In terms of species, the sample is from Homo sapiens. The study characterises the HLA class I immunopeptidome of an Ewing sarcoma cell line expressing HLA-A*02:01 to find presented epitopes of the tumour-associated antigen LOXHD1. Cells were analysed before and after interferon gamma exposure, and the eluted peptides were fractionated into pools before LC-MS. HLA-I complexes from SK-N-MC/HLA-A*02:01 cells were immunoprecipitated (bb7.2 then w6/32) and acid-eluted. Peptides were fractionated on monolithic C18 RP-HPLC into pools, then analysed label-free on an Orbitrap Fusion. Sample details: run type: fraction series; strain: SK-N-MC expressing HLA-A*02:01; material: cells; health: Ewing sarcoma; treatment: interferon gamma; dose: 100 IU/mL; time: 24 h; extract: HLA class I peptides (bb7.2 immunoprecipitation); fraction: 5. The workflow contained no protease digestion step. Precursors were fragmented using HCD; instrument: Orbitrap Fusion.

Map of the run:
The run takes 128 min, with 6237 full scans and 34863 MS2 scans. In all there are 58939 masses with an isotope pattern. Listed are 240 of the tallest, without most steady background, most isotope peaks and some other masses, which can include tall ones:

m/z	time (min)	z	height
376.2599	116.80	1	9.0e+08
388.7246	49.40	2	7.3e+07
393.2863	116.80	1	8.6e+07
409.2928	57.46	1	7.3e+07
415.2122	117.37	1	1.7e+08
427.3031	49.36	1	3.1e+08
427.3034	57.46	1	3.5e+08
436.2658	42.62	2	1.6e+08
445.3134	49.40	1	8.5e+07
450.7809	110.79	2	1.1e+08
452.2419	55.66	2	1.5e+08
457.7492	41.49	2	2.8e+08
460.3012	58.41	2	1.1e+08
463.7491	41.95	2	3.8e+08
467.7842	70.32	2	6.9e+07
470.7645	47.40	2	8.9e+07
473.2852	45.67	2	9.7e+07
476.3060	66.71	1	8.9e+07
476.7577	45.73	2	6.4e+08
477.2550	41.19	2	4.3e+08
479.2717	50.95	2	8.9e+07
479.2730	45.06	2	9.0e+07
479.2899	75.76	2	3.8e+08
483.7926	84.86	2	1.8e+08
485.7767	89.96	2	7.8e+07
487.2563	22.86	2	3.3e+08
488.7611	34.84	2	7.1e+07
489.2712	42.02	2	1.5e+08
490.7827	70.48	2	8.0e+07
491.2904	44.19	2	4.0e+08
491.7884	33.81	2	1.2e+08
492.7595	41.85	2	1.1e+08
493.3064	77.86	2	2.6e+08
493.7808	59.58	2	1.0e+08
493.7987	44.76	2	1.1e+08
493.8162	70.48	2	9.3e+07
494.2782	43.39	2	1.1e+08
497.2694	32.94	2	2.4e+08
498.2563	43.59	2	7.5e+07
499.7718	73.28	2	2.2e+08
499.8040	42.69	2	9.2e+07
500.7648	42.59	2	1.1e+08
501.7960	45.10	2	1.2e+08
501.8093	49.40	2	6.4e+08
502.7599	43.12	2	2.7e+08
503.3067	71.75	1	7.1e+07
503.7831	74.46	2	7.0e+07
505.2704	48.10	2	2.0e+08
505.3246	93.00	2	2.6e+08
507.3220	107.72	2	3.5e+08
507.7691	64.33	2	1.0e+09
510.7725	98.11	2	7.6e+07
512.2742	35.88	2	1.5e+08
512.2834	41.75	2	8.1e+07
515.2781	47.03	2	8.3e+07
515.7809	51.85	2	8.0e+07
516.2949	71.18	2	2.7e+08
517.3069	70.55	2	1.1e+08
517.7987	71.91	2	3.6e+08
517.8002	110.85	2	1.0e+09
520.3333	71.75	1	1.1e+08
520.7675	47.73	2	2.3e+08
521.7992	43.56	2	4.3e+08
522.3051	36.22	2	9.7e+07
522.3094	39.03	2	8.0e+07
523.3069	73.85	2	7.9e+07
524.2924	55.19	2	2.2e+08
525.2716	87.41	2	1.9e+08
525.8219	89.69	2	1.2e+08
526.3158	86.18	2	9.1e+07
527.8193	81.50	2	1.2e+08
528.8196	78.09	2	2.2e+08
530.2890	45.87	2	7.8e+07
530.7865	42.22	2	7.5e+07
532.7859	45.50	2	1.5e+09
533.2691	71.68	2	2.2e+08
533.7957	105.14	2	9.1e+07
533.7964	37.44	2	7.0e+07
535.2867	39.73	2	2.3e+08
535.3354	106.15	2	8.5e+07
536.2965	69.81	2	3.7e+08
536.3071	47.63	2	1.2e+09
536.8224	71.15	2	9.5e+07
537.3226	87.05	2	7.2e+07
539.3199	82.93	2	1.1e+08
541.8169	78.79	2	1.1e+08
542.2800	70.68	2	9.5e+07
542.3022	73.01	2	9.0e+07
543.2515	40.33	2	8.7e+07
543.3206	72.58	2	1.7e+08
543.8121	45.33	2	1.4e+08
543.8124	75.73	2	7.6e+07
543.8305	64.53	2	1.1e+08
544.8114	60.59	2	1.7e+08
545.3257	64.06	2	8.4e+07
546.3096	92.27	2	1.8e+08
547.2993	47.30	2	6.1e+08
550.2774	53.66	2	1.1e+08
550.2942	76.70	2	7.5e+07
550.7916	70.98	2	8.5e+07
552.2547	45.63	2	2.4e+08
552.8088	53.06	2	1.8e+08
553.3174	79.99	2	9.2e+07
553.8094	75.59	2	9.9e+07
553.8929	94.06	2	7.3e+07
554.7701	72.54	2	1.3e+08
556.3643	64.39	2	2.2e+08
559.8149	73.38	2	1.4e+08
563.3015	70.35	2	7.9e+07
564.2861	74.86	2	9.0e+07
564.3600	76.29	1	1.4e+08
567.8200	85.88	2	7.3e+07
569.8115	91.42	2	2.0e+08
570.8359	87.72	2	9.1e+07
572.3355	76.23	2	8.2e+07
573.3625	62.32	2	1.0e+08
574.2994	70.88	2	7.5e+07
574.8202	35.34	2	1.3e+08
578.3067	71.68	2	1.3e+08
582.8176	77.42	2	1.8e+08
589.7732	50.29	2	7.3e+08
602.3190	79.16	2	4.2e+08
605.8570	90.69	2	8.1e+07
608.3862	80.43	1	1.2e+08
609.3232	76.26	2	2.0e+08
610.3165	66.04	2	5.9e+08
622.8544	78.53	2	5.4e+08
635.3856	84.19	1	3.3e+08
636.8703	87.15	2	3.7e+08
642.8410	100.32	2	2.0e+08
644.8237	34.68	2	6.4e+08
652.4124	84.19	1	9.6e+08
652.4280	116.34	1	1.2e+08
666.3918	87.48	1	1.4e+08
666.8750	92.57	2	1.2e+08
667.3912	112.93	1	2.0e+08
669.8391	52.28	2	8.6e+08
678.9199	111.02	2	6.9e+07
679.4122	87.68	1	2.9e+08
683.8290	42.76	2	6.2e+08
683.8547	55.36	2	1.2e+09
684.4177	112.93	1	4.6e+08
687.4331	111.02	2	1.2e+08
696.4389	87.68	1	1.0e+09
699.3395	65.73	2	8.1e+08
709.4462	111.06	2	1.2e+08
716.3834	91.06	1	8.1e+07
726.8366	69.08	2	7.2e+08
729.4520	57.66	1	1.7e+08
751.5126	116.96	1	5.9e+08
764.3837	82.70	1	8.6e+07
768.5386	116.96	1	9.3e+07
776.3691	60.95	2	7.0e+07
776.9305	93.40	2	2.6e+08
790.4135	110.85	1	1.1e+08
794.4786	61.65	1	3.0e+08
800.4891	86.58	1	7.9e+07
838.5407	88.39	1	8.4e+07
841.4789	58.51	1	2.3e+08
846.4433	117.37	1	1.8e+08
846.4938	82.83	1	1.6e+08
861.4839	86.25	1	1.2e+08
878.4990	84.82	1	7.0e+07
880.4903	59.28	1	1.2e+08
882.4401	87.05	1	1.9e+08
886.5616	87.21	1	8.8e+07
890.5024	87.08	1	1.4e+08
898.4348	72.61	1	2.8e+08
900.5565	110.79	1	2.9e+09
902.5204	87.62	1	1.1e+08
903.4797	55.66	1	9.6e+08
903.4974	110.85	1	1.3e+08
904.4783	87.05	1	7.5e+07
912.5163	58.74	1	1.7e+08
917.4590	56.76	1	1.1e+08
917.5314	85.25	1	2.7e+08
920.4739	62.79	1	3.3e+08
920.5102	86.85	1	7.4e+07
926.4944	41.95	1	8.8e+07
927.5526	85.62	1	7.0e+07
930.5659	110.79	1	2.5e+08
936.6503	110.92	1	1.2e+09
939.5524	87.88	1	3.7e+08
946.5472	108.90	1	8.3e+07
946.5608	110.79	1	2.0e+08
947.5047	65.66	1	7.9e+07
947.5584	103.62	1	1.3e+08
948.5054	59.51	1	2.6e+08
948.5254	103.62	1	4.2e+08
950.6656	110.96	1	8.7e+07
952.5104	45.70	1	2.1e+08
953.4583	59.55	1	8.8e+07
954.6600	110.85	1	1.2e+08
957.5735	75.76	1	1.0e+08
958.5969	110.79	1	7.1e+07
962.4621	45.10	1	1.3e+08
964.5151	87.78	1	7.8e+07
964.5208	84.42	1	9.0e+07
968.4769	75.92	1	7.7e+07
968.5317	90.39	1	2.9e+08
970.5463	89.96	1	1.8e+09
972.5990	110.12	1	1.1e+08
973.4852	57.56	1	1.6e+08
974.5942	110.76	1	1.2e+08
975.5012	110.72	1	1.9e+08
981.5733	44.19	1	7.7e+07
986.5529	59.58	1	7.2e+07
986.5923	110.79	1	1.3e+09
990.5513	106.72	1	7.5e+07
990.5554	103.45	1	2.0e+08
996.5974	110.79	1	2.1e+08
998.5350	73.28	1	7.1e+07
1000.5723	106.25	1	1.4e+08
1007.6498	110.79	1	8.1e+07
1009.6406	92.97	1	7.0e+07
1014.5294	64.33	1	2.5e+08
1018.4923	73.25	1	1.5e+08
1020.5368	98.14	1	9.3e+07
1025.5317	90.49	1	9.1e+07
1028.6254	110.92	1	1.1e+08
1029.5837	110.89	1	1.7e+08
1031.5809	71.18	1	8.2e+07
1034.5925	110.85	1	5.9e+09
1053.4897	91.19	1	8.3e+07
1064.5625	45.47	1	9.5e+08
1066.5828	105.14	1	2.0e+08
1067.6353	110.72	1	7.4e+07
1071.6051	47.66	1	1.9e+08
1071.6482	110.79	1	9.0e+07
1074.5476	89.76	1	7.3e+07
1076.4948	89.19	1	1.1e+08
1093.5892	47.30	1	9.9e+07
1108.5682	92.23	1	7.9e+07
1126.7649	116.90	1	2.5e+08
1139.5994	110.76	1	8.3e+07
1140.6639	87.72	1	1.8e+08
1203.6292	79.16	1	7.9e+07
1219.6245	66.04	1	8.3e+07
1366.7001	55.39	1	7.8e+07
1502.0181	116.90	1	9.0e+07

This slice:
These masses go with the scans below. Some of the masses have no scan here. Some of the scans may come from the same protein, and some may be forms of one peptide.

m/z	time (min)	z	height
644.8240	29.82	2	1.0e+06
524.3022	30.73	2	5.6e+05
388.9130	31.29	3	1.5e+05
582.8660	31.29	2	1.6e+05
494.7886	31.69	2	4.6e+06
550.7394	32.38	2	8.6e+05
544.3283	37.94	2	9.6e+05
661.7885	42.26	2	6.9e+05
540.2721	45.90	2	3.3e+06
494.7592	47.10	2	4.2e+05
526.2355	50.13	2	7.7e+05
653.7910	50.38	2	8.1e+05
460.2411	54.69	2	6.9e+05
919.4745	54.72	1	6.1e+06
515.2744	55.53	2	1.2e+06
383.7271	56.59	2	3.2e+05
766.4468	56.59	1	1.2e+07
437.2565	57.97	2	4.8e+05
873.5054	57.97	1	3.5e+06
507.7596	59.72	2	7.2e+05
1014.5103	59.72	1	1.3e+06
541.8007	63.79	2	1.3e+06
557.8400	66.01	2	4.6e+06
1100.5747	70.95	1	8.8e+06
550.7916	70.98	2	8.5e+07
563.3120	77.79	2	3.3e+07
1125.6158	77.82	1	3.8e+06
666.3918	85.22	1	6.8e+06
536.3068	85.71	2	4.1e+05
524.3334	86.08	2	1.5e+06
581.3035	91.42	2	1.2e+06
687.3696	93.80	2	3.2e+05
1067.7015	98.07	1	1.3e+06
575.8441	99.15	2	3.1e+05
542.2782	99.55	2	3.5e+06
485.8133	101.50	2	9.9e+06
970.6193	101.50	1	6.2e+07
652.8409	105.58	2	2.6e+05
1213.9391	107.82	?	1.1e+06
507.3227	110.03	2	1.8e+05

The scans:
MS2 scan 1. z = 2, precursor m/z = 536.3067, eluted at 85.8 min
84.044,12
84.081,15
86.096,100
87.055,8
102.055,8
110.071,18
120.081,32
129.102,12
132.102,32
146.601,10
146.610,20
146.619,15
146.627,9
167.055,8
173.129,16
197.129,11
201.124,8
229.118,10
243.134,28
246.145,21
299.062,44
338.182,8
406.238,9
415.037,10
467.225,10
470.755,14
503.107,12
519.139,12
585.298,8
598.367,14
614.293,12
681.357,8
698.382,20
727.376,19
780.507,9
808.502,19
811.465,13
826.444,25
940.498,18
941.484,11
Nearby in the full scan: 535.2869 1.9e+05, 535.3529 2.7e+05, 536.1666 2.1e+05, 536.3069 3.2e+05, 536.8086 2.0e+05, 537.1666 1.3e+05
Top candidate: KKQSEPLEI, probability 55%
Ion assignments:
86.096 Imm-L/I
132.102 y1+
243.134 y2-H2O+
698.382 b6+
940.498 b8+
84.081 Imm-K-NH3
470.755 b8++
811.465 b7+
84.044 Imm-E-H2O
406.238 b7++
102.055 Imm-E
681.357 b6-NH3+

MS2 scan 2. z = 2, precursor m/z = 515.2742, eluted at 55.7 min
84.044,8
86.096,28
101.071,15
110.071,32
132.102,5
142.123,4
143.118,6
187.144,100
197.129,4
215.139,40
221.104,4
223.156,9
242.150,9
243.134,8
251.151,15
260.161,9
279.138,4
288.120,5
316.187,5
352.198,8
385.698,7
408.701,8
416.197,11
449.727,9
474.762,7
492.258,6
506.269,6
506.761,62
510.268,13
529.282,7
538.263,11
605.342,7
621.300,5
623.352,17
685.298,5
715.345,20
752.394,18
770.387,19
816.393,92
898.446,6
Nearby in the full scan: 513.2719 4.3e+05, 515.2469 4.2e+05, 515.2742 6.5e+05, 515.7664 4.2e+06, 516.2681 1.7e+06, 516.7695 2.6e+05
Top candidate: HLATSLM[Oxidation]QL, probability 99%
Ion assignments:
506.761 precursor-NH3++
110.071 Imm-H
86.096 Imm-L/I
770.387 b7+
623.352 b6+
251.151 b2+
101.071 Imm-Q
510.268 b5+
260.161 y2+
223.156 a2+
449.727 b8++
242.150 y2-H2O+
84.044 Imm-Q-NH3
243.134 y2-NH3+
605.342 b6-H2O+
385.698 b7++
898.446 b8+
492.258 b5-H2O+
506.269 precursor-H2O++
132.102 y1+
Probable co-eluting peptide: TLTGELHM[Oxidation]I, charge 2, m/z 515.77; its peaks: b2+ 215.139, y2+ 279.138, b3+ 316.187, y3+ 416.197, y4+ 529.282, y6+ 715.345, b7+ 752.394, y7+ 816.393

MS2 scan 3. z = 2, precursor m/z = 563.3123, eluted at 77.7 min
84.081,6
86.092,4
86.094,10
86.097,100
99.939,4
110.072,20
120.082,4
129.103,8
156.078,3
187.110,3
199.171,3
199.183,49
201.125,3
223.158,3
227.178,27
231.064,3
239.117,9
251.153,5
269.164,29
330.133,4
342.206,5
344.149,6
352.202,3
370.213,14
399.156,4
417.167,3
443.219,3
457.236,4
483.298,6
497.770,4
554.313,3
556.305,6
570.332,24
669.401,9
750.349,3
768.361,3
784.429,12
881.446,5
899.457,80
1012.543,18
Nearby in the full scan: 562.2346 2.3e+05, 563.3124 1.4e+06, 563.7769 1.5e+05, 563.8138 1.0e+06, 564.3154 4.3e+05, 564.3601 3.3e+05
Top candidate: ILDDVSLTHL, probability 99%
Ion assignments:
86.097 Imm-L/I
899.457 y8+
199.183 a2+
269.164 y2+
227.178 b2+
570.332 y5+
110.072 Imm-H
1012.543 y9+
370.213 y3+
784.429 y7+
669.401 y6+
239.117 int(TH)
556.305 b5+
483.298 y4+
344.149 int(LDD)
881.446 y8-H2O+
342.206 b3+
251.153 y2-H2O+
457.236 b4+
497.770 b9++
330.133 int(DDV)
554.313 precursor-H2O++
443.219 int(LDDV)
201.125 int(SL)
231.064 int(DD)
417.167 int(DDVS)
187.110 int(VS)
352.202 y3-H2O+

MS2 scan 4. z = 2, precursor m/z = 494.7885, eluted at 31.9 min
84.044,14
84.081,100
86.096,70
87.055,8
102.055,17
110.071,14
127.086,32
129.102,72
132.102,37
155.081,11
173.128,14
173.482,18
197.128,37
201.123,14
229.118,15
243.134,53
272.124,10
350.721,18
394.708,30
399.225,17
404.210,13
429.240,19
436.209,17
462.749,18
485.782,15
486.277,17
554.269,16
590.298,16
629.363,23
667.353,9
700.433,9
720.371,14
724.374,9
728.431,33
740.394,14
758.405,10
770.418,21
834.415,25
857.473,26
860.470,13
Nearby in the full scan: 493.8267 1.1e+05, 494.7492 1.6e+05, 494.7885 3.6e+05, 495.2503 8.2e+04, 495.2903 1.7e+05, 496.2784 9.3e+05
Top candidate: KTKDGVVEI, probability 70% / KDKKEVEI, probability 25%
Ion assignments, assuming the first:
84.081 Imm-K-NH3
86.096 Imm-L/I
243.134 y2-H2O+
132.102 y1+
728.431 b7+
857.473 b8+
629.363 b6+
429.240 b8++
102.055 Imm-E
486.277 precursor-NH3++
485.782 precursor-H2O++
84.044 Imm-E-H2O
860.470 y8+
272.124 int(DGV)
700.433 a7+

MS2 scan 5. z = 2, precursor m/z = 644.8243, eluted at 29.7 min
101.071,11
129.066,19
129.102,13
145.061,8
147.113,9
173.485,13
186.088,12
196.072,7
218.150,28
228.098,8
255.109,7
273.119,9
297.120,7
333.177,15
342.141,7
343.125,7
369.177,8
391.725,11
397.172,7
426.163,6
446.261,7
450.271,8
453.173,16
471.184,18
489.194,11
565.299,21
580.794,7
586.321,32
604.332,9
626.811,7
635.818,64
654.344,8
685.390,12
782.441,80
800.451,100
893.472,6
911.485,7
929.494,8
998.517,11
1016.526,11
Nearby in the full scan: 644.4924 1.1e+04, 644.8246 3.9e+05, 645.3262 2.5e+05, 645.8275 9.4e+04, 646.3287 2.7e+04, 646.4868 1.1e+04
Top candidate: unidentified

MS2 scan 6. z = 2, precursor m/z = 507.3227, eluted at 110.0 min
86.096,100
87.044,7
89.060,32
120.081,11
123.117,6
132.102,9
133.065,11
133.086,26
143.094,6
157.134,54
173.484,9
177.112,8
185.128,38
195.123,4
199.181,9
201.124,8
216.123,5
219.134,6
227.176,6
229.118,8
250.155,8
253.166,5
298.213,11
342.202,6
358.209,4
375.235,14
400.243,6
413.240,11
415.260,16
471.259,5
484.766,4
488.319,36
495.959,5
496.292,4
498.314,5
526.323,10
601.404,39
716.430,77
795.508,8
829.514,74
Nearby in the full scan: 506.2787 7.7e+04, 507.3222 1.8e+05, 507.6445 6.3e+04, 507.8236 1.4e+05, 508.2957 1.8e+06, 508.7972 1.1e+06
Top candidate: ALLDIIRSL, probability 99%
Ion assignments:
86.096 Imm-L/I
716.430 y6+
829.514 y7+
157.134 a2+
601.404 y5+
185.128 b2+
488.319 y4+
415.260 y7++
375.235 y3+
298.213 b3+
413.240 b4+
526.323 b5+
132.102 y1+
199.181 int(LL-CO)
795.508 b7+
229.118 int(LD)
201.124 y2-H2O+
227.176 int(LL)
219.134 y2+
342.202 int(LLD)
498.314 precursor-H2O++
358.209 y3-NH3+

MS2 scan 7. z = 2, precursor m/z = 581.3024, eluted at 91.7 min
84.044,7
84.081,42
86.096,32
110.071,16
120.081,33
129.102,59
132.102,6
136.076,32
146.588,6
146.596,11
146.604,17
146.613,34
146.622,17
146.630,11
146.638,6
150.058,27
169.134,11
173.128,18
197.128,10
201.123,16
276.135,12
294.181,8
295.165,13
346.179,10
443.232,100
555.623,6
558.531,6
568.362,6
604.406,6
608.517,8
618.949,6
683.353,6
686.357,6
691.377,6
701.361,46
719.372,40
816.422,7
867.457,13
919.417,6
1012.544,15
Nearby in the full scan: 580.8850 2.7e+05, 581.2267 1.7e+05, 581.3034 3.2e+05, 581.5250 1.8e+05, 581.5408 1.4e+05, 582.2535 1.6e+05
Top candidate: SLFQGSVPPVM, probability 99%
Ion assignments:
443.232 y4+
701.361 b7-H2O+
719.372 b7+
120.081 Imm-F
86.096 Imm-L/I
150.058 y1+
173.128 a2+
201.123 b2+
1012.544 b10+
276.135 int(FQ)
169.134 int(VP-CO)
346.179 y3+
197.128 int(VP)
294.181 int(VPP)
816.422 b8+
84.044 Imm-Q-NH3
691.377 a7+
686.357 y7+

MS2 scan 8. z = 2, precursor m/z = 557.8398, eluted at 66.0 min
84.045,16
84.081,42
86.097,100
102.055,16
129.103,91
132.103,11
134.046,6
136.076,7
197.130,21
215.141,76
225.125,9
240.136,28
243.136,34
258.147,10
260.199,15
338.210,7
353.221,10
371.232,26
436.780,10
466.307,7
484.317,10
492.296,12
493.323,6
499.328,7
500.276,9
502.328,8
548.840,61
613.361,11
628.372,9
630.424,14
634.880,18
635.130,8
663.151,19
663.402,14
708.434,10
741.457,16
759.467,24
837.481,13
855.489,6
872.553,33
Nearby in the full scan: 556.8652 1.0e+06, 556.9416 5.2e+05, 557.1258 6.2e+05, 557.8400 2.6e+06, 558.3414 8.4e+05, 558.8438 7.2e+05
Top candidate: ELLEKLEKL, probability 99%
Ion assignments:
86.097 Imm-L/I
215.141 a2+
548.840 precursor-H2O++
84.081 Imm-K-NH3
243.136 b2+
872.553 y7+
240.136 int(EK-H2O)
371.232 y3-H2O+
759.467 y6+
741.457 y6-H2O+
102.055 a1+
84.045 Imm-E-H2O
260.199 y2+
630.424 y5+
837.481 b7-H2O+
492.296 b8++
132.103 y1+
613.361 b5+
708.434 b6-H2O+
484.317 y4-H2O+
436.780 y7++
258.147 int(EK)
225.125 b2-H2O+
500.276 int(EKLE)
502.328 y4+
338.210 b3-H2O+
499.328 int(KLEK)
493.323 y8++
855.489 b7+

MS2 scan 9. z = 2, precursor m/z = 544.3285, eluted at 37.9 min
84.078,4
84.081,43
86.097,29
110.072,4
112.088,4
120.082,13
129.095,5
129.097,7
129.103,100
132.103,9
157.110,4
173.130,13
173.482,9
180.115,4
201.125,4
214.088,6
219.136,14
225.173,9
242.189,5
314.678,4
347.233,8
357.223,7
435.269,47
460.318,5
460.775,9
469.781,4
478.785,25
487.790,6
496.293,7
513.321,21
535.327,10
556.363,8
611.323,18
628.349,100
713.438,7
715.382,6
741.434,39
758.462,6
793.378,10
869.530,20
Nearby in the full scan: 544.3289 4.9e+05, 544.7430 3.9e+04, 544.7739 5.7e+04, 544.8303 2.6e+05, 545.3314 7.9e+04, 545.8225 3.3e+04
Top candidate: RLKDDIKSI, probability 99%
Ion assignments:
628.349 b5+
435.269 b7++
84.081 Imm-K-NH3
741.434 b6+
86.097 Imm-L/I
478.785 b8++
513.321 b4+
869.530 b7+
611.323 b5-NH3+
219.136 y2+
535.327 precursor-H2O++
132.103 y1+
347.233 y3+
713.438 a6+
496.293 b4-NH3+
460.318 y4+
242.189 int(LK)
314.678 b5++
469.781 b8-H2O++
112.088 Imm-R-NH3
201.125 y2-H2O+

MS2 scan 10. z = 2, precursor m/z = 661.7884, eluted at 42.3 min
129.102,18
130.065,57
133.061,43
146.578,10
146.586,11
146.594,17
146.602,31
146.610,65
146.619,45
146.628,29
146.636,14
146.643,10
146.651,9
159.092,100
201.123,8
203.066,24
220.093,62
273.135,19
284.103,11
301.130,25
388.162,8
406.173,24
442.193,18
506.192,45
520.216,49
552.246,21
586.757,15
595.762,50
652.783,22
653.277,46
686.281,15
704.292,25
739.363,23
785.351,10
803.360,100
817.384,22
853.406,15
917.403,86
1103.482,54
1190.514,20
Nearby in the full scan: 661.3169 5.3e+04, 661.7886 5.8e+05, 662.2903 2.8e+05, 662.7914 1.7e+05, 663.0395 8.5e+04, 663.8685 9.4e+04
Top candidate: KM[Oxidation]DDPTVNWSN, probability 99%
Ion assignments:
803.360 b7+
159.092 Imm-W
917.403 b8+
220.093 y2+
1103.482 b9+
595.762 b10++
520.216 y4+
653.277 precursor-NH3++
506.192 b4+
133.061 y1+
704.292 b6+
301.130 int(NW)
406.173 y3+
203.066 y2-NH3+
739.363 b7-CH4SO+
817.384 y7+
652.783 precursor-H2O++
552.246 b9++
1190.514 b10+
273.135 int(NW-CO)
442.193 b4-CH4SO+
853.406 b8-CH4SO+
586.757 b10-H2O++
686.281 b6-H2O+
785.351 b7-H2O+
201.123 int(TV)
388.162 y3-H2O+

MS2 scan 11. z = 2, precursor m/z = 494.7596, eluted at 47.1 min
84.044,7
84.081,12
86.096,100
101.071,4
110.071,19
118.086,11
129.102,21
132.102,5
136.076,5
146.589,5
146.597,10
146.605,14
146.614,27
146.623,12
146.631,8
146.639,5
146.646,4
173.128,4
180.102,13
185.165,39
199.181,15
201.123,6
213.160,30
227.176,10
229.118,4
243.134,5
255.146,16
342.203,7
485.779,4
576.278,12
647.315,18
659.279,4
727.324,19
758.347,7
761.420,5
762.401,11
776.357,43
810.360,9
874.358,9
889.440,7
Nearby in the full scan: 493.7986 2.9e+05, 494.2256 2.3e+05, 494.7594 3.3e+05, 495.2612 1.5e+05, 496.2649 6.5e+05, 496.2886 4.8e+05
Top candidate: VLEAGTYHV, probability 99%
Ion assignments:
86.096 Imm-L/I
776.357 y7+
185.165 a2+
213.160 b2+
110.071 Imm-H
647.315 y6+
255.146 y2+
576.278 y5+
118.086 y1+
342.203 b3+
758.347 y7-H2O+
84.044 Imm-E-H2O
889.440 y8+
136.076 Imm-Y
243.134 int(LE)

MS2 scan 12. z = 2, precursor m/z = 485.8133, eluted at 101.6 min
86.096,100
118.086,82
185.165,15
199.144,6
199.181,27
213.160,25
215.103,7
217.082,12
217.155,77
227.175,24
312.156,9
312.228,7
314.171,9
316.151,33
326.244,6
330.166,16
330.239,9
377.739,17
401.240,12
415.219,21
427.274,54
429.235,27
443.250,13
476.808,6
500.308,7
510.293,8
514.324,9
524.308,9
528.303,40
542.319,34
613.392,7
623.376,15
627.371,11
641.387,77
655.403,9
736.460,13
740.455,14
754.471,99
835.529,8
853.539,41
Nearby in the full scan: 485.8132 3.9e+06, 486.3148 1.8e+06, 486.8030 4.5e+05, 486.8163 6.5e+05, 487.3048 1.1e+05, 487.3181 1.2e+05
Top candidate: ILTDVVIVV, probability 99%
Ion assignments:
86.096 Imm-L/I
754.471 b7+
118.086 y1+
217.155 y2+
641.387 b6+
853.539 b8+
542.319 b5+
316.151 int(TDV)
429.235 int(LTDV)
199.181 a2+
213.160 int(VI)
227.175 b2+
415.219 int(TDVV)
330.166 int(LTD)
623.376 b6-H2O+
185.165 int(VI-CO)
736.460 b7-H2O+
443.250 b4+
217.082 int(TD)
314.171 int(DVV)
524.308 b5-H2O+
514.324 a5+
330.239 y3+
312.156 int(LTD-H2O)
835.529 b8-H2O+
613.392 a6+
312.228 y3-H2O+
215.103 int(DV)
199.144 y2-H2O+
476.808 precursor-H2O++

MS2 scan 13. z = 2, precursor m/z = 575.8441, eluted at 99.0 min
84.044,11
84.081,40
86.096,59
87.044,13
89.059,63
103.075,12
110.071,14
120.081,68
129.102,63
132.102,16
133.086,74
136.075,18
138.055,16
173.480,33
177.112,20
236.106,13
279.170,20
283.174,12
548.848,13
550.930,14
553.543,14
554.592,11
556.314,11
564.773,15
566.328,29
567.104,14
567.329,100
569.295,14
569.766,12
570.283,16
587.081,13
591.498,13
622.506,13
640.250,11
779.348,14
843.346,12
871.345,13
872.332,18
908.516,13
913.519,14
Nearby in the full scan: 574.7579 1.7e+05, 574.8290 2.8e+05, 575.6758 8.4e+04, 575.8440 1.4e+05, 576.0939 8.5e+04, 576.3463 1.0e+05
Top candidate: no peptide assigned

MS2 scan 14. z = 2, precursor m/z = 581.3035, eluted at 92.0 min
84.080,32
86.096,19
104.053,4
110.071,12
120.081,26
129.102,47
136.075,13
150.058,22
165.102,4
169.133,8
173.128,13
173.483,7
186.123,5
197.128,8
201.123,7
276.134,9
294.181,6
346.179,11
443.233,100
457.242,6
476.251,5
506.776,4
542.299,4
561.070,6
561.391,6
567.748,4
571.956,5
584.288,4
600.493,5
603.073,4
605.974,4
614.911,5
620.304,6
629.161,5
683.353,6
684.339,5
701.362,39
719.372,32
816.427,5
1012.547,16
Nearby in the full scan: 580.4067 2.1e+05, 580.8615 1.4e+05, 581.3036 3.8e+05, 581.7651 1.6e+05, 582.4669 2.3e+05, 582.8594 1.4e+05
The same precursor as scan 7 and at about the same time. Recurring here: scan 7's b2+, b7+, b8+, b10+, y1+, y3+ and y4+.
Top candidate: SLFQGSVPPVM, probability 99%
Ion assignments:
443.233 y4+
701.362 b7-H2O+
719.372 b7+
120.081 Imm-F
150.058 y1+
86.096 Imm-L/I
1012.547 b10+
173.128 a2+
346.179 y3+
276.134 int(FQ)
197.128 int(VP)
169.133 int(VP-CO)
201.123 b2+
620.304 b6+
294.181 int(VPP)
816.427 b8+
476.251 b4+
542.299 y5+
104.053 Imm-M

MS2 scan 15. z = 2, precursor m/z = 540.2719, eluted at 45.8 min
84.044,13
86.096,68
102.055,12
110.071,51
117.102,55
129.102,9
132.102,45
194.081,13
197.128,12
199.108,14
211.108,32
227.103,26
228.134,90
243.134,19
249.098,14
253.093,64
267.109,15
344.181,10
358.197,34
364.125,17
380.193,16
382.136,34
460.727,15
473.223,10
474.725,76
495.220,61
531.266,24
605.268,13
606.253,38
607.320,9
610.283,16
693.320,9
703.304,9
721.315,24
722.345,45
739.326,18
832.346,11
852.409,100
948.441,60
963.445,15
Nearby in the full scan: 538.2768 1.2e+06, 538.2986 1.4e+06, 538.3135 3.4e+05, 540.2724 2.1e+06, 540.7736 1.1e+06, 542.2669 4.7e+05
Top candidate: VQIEHDPEL, probability 99%
Ion assignments:
852.409 y7+
228.134 b2+
474.725 b8++
86.096 Imm-L/I
253.093 int(HD)
495.220 int(IEHD)
948.441 b8+
110.071 Imm-H
722.345 b6+
132.102 y1+
382.136 int(EHD)
358.197 y3+
211.108 b2-NH3+
227.103 int(PE)
531.266 precursor-H2O++
721.315 y6-H2O+
243.134 y2-H2O+
739.326 y6+
364.125 int(EHD-H2O)
610.283 y5+
380.193 int(IEH)
267.109 int(EH)
963.445 y8-NH3+
199.108 int(PE-CO)
249.098 int(EH-H2O)
84.044 Imm-E-H2O
102.055 Imm-E
473.223 y4+
607.320 b5+

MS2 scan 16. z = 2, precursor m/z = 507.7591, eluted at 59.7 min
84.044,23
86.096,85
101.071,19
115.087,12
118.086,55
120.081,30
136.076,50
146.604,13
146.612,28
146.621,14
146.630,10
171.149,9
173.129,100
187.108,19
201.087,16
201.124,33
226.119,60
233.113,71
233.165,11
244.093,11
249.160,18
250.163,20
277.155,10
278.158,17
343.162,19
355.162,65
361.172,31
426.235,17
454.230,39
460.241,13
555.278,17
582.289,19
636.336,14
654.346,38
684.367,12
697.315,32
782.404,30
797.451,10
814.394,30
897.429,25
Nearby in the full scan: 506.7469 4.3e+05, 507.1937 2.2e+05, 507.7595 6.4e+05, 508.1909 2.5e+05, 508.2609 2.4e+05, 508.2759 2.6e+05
Top candidate: SLPQEVQDV, probability 85% / PQEVSLQDV, probability 15%
Ion assignments, assuming the first:
173.129 a2+
86.096 Imm-L/I
233.113 y2+
355.162 int(PQE)
226.119 int(PQ)
118.086 y1+
454.230 int(PQEV)
654.346 b6+
201.124 b2+
697.315 int(PQEVQD)
361.172 y3+
782.404 b7+
814.394 y7+
897.429 b8+
84.044 Imm-E-H2O
582.289 int(PQEVQ)
101.071 Imm-Q
343.162 y3-H2O+
555.278 b5+
426.235 b4+
636.336 b6-H2O+
460.241 y4+
244.093 int(QD)

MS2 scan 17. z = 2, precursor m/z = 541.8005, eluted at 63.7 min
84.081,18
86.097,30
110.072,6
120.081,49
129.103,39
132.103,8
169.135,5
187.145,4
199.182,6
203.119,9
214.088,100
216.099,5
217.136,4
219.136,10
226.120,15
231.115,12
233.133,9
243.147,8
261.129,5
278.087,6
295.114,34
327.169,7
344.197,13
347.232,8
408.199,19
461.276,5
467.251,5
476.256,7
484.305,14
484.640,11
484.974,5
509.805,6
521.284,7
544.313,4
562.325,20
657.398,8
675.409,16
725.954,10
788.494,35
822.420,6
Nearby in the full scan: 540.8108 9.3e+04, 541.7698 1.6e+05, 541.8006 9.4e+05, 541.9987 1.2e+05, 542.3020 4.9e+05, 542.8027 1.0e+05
Top candidate: FM[Oxidation]LITNKSL, probability 99%
Ion assignments:
120.081 Imm-F
788.494 y7+
295.114 b2+
86.097 Imm-L/I
562.325 y5+
408.199 b3+
84.081 Imm-K-NH3
675.409 y6+
344.197 b3-CH4SO+
231.115 b2-CH4SO+
219.136 y2+
233.133 int(M[Oxidation]L-CO)
243.147 int(NK)
657.398 y6-H2O+
132.103 y1+
347.232 y3+
521.284 b4+
476.256 b8++
509.805 precursor-CH4SO++
216.099 int(TN)
461.276 y4+
261.129 int(M[Oxidation]L)
467.251 b8-H2O++
544.313 y5-H2O+

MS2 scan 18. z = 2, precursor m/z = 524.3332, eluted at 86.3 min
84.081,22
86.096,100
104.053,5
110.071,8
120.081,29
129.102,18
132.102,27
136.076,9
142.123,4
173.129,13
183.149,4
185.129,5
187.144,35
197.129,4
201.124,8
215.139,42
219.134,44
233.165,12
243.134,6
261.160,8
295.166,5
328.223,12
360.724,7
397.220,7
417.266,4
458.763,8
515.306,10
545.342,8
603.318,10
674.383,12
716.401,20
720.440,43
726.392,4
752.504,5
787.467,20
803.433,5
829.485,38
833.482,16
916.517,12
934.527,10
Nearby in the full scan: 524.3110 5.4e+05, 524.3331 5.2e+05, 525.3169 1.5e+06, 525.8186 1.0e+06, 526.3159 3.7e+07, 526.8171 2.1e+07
Top candidate: TIIPILQHL, probability 95%
Ion assignments:
86.096 Imm-L/I
720.440 y6+
215.139 b2+
187.144 a2+
132.102 y1+
328.223 b3+
110.071 Imm-H
360.724 y6++
397.220 y3+
197.129 b2-H2O+
417.266 y7++

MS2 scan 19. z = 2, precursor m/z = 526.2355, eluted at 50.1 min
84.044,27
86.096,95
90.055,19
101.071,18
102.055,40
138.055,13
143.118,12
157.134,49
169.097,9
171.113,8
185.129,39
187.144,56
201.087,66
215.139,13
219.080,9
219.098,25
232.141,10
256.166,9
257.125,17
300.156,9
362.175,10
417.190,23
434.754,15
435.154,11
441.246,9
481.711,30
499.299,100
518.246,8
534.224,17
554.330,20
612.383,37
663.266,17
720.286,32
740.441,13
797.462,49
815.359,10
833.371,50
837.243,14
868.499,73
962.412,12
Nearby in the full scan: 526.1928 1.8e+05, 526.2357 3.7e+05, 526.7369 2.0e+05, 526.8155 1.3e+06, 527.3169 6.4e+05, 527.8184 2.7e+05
Top candidate: AM[Oxidation]SEVEGLEA, probability 99%
Ion assignments:
86.096 Imm-L/I
201.087 y2-H2O+
833.371 b8+
102.055 Imm-E
720.286 b7+
84.044 Imm-E-H2O
219.098 y2+
90.055 y1+
534.224 b5+
663.266 b6+
962.412 b9+
435.154 b4+
815.359 b8-H2O+
219.080 b2+
300.156 int(EGL)
518.246 y5+
Probable co-eluting peptide: ALAGQLPAVGR, charge 2, m/z 526.82; its peaks: b2+ 185.129, y2+ 232.141, b3+ 256.166, b5+ 441.246, y5+ 499.299, b6+ 554.330, y6+ 612.383, y7+ 740.441, y8+ 797.462, y9+ 868.499

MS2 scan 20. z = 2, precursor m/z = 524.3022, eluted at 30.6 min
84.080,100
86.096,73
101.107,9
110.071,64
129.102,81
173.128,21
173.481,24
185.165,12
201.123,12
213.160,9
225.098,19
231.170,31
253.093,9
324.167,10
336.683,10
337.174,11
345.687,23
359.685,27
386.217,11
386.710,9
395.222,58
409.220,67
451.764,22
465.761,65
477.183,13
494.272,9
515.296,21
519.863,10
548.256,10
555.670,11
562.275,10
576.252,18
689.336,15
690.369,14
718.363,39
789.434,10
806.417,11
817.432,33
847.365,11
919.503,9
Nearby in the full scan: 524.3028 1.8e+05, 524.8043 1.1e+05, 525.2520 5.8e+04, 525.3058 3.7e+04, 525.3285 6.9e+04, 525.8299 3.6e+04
Top candidate: KIDHSHVLV, probability 99%
Ion assignments:
84.080 Imm-K-NH3
86.096 Imm-L/I
409.220 b7++
465.761 b8++
110.071 Imm-H
718.363 b6+
817.432 b7+
231.170 y2+
359.685 b6++
515.296 precursor-H2O++
225.098 int(HS)
690.369 a6+
477.183 int(DHSH)
806.417 y7+
789.434 a7+
324.167 int(SHV)
253.093 int(DH)
919.503 y8+
101.107 a1+
213.160 y2-H2O+
494.272 b4+

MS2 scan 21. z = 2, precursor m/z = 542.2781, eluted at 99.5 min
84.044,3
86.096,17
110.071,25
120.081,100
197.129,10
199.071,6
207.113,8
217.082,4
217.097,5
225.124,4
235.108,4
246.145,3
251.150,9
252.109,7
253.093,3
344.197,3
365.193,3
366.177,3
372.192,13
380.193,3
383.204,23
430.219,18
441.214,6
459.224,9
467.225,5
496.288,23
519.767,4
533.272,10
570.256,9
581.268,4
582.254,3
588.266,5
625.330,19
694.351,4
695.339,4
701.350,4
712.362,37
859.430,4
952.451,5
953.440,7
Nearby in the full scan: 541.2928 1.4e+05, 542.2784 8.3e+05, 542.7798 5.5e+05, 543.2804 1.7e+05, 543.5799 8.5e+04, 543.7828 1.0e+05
Top candidate: [Gln->pyro-Glu]-QLFSEIHNL, probability 99%
Ion assignments:
120.081 Imm-F
712.362 y6+
110.071 Imm-H
383.204 y3+
496.288 y4+
625.330 y5+
430.219 y7++
86.096 Imm-L/I
372.192 b3+
197.129 a2+
533.272 precursor-H2O++
251.150 int(IH)
459.224 b4+
570.256 b5-H2O+
207.113 b2-H2O+
252.109 int(HN)
441.214 b4-H2O+
199.071 int(SE-H2O)
588.266 b5+
952.451 b8+
217.097 int(FS-H2O)
467.225 int(SEIH)
235.108 int(FS)
217.082 int(SE)
859.430 y7+
695.339 y6-NH3+
701.350 b6+
694.351 y6-H2O+
225.124 b2+
366.177 y3-NH3+
344.197 a3+
380.193 int(EIH)
246.145 y2+
365.193 y3-H2O+
84.044 a1+

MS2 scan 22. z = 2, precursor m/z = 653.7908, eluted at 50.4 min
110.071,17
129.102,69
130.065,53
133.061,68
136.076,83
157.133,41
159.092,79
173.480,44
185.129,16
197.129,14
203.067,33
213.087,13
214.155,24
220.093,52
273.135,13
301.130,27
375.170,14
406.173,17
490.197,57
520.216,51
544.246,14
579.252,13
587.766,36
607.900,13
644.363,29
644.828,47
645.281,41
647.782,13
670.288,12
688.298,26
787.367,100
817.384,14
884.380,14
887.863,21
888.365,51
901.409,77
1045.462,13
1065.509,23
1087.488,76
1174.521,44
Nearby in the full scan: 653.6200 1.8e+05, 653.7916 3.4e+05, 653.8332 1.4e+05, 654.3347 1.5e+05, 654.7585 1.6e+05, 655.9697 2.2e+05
Compared with scan 10, the neutral mass is about 16.00 Da lighter. Shared peaks include scan 10's y1+, y2+, y3+, y4+ and y7+. Moved by the same mass: that scan's b4+ to 490.197, b6+ to 688.298, b7+ to 787.367, b8+ to 901.409, b9+ to 1087.488.
Top candidate: KMDDPTVNWSN, probability 99%
Ion assignments:
787.367 b7+
159.092 Imm-W
901.409 b8+
1087.488 b9+
133.061 y1+
490.197 b4+
220.093 y2+
520.216 y4+
1174.521 b10+
645.281 precursor-NH3++
587.766 b10++
203.067 y2-NH3+
301.130 int(NW)
688.298 b6+
406.173 y3+
544.246 b9++
817.384 y7+
375.170 b3+
884.380 b8-NH3+
213.087 int(DP)
273.135 int(NW-CO)
579.252 b10-NH3++
670.288 b6-H2O+

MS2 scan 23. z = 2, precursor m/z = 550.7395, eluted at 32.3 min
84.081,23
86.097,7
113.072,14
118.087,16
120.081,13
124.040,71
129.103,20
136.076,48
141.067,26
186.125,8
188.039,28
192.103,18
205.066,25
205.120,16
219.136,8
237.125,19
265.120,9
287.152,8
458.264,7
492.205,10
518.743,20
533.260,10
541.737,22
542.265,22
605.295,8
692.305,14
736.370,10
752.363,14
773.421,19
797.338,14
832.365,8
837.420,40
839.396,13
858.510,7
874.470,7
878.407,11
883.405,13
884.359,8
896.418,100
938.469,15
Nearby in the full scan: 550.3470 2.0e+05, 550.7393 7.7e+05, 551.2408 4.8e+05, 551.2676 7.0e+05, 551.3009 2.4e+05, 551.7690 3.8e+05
Top candidate: GM[Oxidation]GSFREDSV, probability 99%
Ion assignments:
896.418 y8+
141.067 b2-CH4SO+
205.066 b2+
541.737 precursor-H2O++
518.743 precursor-CH4SO++
205.120 y2+
118.087 y1+
752.363 y6+
120.081 Imm-F
839.396 y7+
878.407 y8-H2O+
492.205 b9++
832.365 b8-CH4SO+
605.295 y5+
Probable co-eluting peptide: YTTDRVM[Oxidation]TV, charge 2, m/z 551.27; its peaks: y2+ 219.136, b2+ 265.120, b6+ 736.370, y7+ 837.420, b7+ 883.405, y8+ 938.469

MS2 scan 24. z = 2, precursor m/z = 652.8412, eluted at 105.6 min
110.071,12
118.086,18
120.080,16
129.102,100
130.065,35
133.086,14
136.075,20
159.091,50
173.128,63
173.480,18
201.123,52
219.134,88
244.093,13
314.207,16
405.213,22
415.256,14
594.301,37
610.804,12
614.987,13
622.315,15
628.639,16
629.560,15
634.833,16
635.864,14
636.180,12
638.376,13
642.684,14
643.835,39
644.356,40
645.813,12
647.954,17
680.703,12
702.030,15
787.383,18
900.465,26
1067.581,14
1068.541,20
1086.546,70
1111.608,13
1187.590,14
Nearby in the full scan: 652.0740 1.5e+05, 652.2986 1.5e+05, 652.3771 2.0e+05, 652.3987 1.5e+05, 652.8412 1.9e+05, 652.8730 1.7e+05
Top candidate: SLLTEQDLWTV, probability 99%
Ion assignments:
219.134 y2+
1086.546 b9+
173.128 a2+
201.123 b2+
159.091 Imm-W
643.835 precursor-H2O++
900.465 b8+
405.213 y3+
1068.541 b9-H2O+
787.383 b7+
118.086 y1+
314.207 b3+
415.256 b4+
1187.590 b10+
244.093 int(QD)

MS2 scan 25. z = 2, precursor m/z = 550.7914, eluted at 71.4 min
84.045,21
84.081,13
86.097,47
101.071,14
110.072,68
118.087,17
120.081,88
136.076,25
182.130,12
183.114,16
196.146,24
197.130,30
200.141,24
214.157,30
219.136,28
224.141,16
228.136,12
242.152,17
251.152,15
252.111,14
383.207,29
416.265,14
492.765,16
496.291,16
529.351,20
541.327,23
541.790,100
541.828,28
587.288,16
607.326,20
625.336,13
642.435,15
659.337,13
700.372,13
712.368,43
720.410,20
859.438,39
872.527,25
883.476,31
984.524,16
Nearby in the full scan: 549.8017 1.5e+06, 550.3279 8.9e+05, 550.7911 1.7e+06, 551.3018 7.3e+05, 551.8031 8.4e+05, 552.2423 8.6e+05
Compared with scan 21, the neutral mass is about 17.03 Da heavier. The peaks in common include scan 21's y3+, y4+, y5+, y6+ and y7+. Moved by the same mass: scan 21's b2+ to 242.152.
Top candidate: QLFSEIHNL, probability 99%
Ion assignments:
541.790 precursor-H2O++
120.081 Imm-F
110.072 Imm-H
86.097 Imm-L/I
712.368 y6+
859.438 y7+
214.157 a2+
383.207 y3+
84.045 Imm-E-H2O
607.326 y5-H2O+
242.152 b2+
224.141 b2-H2O+
496.291 y4+
587.288 b5-H2O+
251.152 int(IH)
252.111 int(HN)
101.071 a1+
700.372 b6-H2O+
625.336 y5+
Probable co-eluting peptide: QVTELLQRL, charge 2, m/z 550.33; its peaks: b2+ 228.136, y3+ 416.265, y4+ 529.351, y5+ 642.435, y7+ 872.527

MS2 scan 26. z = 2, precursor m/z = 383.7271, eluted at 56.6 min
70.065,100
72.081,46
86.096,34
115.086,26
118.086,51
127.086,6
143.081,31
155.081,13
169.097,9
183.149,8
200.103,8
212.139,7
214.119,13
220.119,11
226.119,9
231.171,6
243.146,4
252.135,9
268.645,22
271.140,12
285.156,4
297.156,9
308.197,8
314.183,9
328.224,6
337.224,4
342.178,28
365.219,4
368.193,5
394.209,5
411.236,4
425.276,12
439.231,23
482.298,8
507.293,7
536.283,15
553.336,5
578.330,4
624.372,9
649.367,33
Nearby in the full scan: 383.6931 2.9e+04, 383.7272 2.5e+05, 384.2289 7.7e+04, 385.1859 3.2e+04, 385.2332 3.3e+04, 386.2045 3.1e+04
Top candidate: AAAAGPPLV, probability 99%
Ion assignments:
70.065 Imm-P
118.086 y1+
72.081 Imm-V
86.096 Imm-L/I
649.367 b8+
143.081 b2+
342.178 b5+
115.086 a2+
439.231 b6+
536.283 b7+
214.119 b3+
155.081 int(GP)
271.140 int(AAAG)
425.276 y4+
297.156 int(AAGP)
226.119 int(AGP)
624.372 y7+
252.135 int(GPP)
314.183 a5+
200.103 int(AAG)
482.298 y5+
308.197 int(PPL)
127.086 int(GP-CO)
231.171 y2+
328.224 y3+
553.336 y6+
411.236 a6+
365.219 int(GPPL)
285.156 b4+

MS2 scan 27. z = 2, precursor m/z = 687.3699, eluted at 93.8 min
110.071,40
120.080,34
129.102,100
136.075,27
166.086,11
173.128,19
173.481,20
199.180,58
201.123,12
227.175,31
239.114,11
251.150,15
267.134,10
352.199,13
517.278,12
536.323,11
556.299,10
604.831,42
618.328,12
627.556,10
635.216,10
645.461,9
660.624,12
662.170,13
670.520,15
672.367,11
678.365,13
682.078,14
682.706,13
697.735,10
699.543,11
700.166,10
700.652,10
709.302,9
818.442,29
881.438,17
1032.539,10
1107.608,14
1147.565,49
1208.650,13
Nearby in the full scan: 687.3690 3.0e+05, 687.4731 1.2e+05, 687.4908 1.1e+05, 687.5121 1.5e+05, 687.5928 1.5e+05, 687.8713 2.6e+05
Against scan 3, this peptide measures about 248.12 Da heavier. Recurring here: that scan's b2+ and b5+. Moved by the same mass: scan 3's y2+ to 517.278 (y4+ here), y3+ to 618.328 (y5+ here), y5+ to 818.442 (y7+ here), y7+ to 1032.539 (y9+ here), y8+ to 1147.565 (y10+ here).
Top candidate: ILDDVSLTHLTF, probability 99%
Ion assignments:
199.180 a2+
1147.565 y10+
604.831 b11++
110.071 Imm-H
120.080 Imm-F
227.175 b2+
818.442 y7+
173.128 int(SL-CO)
251.150 int(HL)
1107.608 b10+
352.199 int(LTH)
678.365 precursor-H2O++
1208.650 b11+
618.328 y5+
201.123 int(SL)
517.278 y4+
239.114 int(TH)
166.086 y1+
1032.539 y9+
267.134 y2+
556.299 b5+

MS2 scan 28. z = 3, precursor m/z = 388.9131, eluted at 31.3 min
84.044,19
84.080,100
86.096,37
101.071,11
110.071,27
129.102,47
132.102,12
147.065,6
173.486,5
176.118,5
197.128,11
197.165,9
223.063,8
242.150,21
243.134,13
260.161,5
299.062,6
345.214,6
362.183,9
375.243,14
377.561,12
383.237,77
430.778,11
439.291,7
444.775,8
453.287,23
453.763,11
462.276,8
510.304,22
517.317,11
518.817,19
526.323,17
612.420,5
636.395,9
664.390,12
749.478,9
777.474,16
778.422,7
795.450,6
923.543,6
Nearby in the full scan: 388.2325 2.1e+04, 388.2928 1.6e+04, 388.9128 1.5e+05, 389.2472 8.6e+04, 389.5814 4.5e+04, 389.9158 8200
Top candidate: KLKERLHQL, probability 99%
Ion assignments:
84.080 Imm-K-NH3
383.237 precursor-NH3+++
86.096 Imm-L/I
110.071 Imm-H
453.287 b7++
510.304 y4+
242.150 y2-H2O+
84.044 Imm-E-H2O
518.817 y8++
243.134 y2-NH3+
132.102 y1+
101.071 Imm-Q
453.763 y7-NH3++
517.317 b8++
462.276 y7++
444.775 b7-NH3++
778.422 y6-NH3+
923.543 y7+
795.450 y6+
260.161 y2+

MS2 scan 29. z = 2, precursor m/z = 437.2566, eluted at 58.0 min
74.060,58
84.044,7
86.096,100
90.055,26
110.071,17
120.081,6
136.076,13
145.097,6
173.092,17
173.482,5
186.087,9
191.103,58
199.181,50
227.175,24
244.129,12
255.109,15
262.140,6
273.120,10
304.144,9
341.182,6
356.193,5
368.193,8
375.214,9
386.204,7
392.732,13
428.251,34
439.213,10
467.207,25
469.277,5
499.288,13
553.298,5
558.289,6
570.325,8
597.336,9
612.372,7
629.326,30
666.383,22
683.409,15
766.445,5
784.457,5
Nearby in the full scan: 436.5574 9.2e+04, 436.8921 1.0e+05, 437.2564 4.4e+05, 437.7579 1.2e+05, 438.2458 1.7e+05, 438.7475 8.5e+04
Top candidate: LIANSLATA, probability 90%
Ion assignments:
86.096 Imm-L/I
191.103 y2+
74.060 Imm-T
199.181 a2+
428.251 precursor-H2O++
629.326 y7-H2O+
90.055 y1+
227.175 b2+
666.383 b7-NH3+
173.092 y2-H2O+
255.109 int(ANS-H2O)
683.409 b7+
499.288 b5+
244.129 y3-H2O+
273.120 int(ANS)
186.087 int(AN)
612.372 b6+
386.204 int(IANS)
558.289 y6-H2O+
262.140 y3+
766.445 b8-H2O+
784.457 b8+
Probable co-eluting peptide: RM[Oxidation]YPFQIHSI, charge 3, m/z 436.56; its peaks: b2+ 304.144, y3+ 356.193, b3+ 467.207, y4+ 469.277, y5+ 597.336

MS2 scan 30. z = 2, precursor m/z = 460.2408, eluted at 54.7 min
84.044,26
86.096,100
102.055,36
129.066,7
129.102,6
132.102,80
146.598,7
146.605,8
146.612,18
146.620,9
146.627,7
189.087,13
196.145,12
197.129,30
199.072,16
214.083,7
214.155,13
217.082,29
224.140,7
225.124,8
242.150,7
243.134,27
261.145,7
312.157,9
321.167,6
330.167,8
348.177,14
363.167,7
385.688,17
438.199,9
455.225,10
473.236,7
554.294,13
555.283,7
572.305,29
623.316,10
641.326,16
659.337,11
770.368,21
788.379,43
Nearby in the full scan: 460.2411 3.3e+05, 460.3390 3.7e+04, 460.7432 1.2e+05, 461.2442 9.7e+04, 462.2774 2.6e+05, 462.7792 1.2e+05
Top candidate: QLSSGVSEI, probability 95%
Ion assignments:
86.096 Imm-L/I
132.102 y1+
788.379 b8+
102.055 Imm-E
217.082 int(SE)
572.305 b6+
243.134 y2-H2O+
84.044 Imm-E-H2O
770.368 b8-H2O+
199.072 int(SE-H2O)
641.326 b7-H2O+
348.177 y3+
554.294 b6-H2O+
189.087 int(SE-CO)
214.155 a2+
659.337 b7+
455.225 b5-H2O+
312.157 b3-NH3+
225.124 b2-NH3+
330.167 y3-H2O+
242.150 b2+
261.145 y2+
473.236 b5+
555.283 b6-NH3+
224.140 b2-H2O+

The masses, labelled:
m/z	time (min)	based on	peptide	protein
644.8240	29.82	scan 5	unlabelled	-
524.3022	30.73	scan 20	KIDHSHVLV	URGCP
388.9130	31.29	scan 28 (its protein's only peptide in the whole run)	KLKERLHQL	SSX2IP (rests on one peptide)
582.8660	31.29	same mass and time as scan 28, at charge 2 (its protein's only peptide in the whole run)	KLKERLHQL	SSX2IP (rests on one peptide)
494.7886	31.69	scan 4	KTKDGVVEI (uncertain)	HSPB1, if the peptide is right
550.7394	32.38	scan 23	GM[Oxidation]GSFREDSV	URGCP
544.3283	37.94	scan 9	RLKDDIKSI	MED22
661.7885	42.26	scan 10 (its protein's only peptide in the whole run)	KM[Oxidation]DDPTVNWSN	GSPT1 (rests on one peptide)
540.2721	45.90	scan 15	VQIEHDPEL	ZNF638
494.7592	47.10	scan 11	VLEAGTYHV	PKD1
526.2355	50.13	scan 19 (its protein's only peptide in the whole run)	AM[Oxidation]SEVEGLEA	CYTH2 (rests on one peptide)
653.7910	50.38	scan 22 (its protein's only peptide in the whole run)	KMDDPTVNWSN	GSPT1 (rests on one peptide)
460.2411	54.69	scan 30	QLSSGVSEI	HSPB1
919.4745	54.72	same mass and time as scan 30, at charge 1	QLSSGVSEI	HSPB1
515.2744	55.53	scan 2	HLATSLM[Oxidation]QL	EXOC6B
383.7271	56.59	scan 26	AAAAGPPLV	ATXN2L
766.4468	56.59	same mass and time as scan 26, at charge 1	AAAAGPPLV	ATXN2L
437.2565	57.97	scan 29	LIANSLATA	PHB1
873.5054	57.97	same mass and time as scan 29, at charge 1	LIANSLATA	PHB1
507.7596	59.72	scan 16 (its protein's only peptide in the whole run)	SLPQEVQDV	RPRD1B (rests on one peptide)
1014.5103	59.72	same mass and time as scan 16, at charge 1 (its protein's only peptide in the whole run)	SLPQEVQDV	RPRD1B (rests on one peptide)
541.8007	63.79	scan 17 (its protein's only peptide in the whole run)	FM[Oxidation]LITNKSL	CHURC1 (rests on one peptide)
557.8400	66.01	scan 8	ELLEKLEKL	CDK5RAP2
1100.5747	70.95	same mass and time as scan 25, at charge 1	QLFSEIHNL	CDK5RAP2
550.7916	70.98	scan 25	QLFSEIHNL	CDK5RAP2
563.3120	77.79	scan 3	ILDDVSLTHL	PHB1
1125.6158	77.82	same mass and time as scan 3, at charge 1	ILDDVSLTHL	PHB1
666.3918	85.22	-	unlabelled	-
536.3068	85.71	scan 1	KKQSEPLEI (uncertain)	-
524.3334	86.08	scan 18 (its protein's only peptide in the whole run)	TIIPILQHL	INTS3 (rests on one peptide)
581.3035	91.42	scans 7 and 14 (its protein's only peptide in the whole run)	SLFQGSVPPVM	NADK (rests on one peptide)
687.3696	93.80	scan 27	ILDDVSLTHLTF	PHB1
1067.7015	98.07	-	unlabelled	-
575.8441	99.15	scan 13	unlabelled	-
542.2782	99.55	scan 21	[Gln->pyro-Glu]-QLFSEIHNL	CDK5RAP2
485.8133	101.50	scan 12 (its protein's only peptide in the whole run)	ILTDVVIVV	BCL6 (rests on one peptide)
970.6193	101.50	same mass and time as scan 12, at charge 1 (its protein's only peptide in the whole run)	ILTDVVIVV	BCL6 (rests on one peptide)
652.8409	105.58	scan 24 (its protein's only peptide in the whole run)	SLLTEQDLWTV	ANGEL2 (rests on one peptide)
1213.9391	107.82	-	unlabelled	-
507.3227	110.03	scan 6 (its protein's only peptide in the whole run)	ALLDIIRSL	FADS2 (rests on one peptide)

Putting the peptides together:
- Scans 3, 27 and 29: 3 peptides of Prohibitin 1 (PHB1, P35232). These scans cover residues 164-175 and 223-231 of its 272 residues.
- Scans 8, 21 and 25: 2 peptides of CDK5 regulatory subunit-associated protein 2 (CDK5RAP2, Q96SN8). These scans cover residues 1222-1230 and 1307-1315 of its 1893 residues.
- Scans 20 and 23: 2 peptides of Up-regulator of cell proliferation (URGCP, Q8TCY9). These scans cover residues 246-255 and 409-417 of its 931 residues.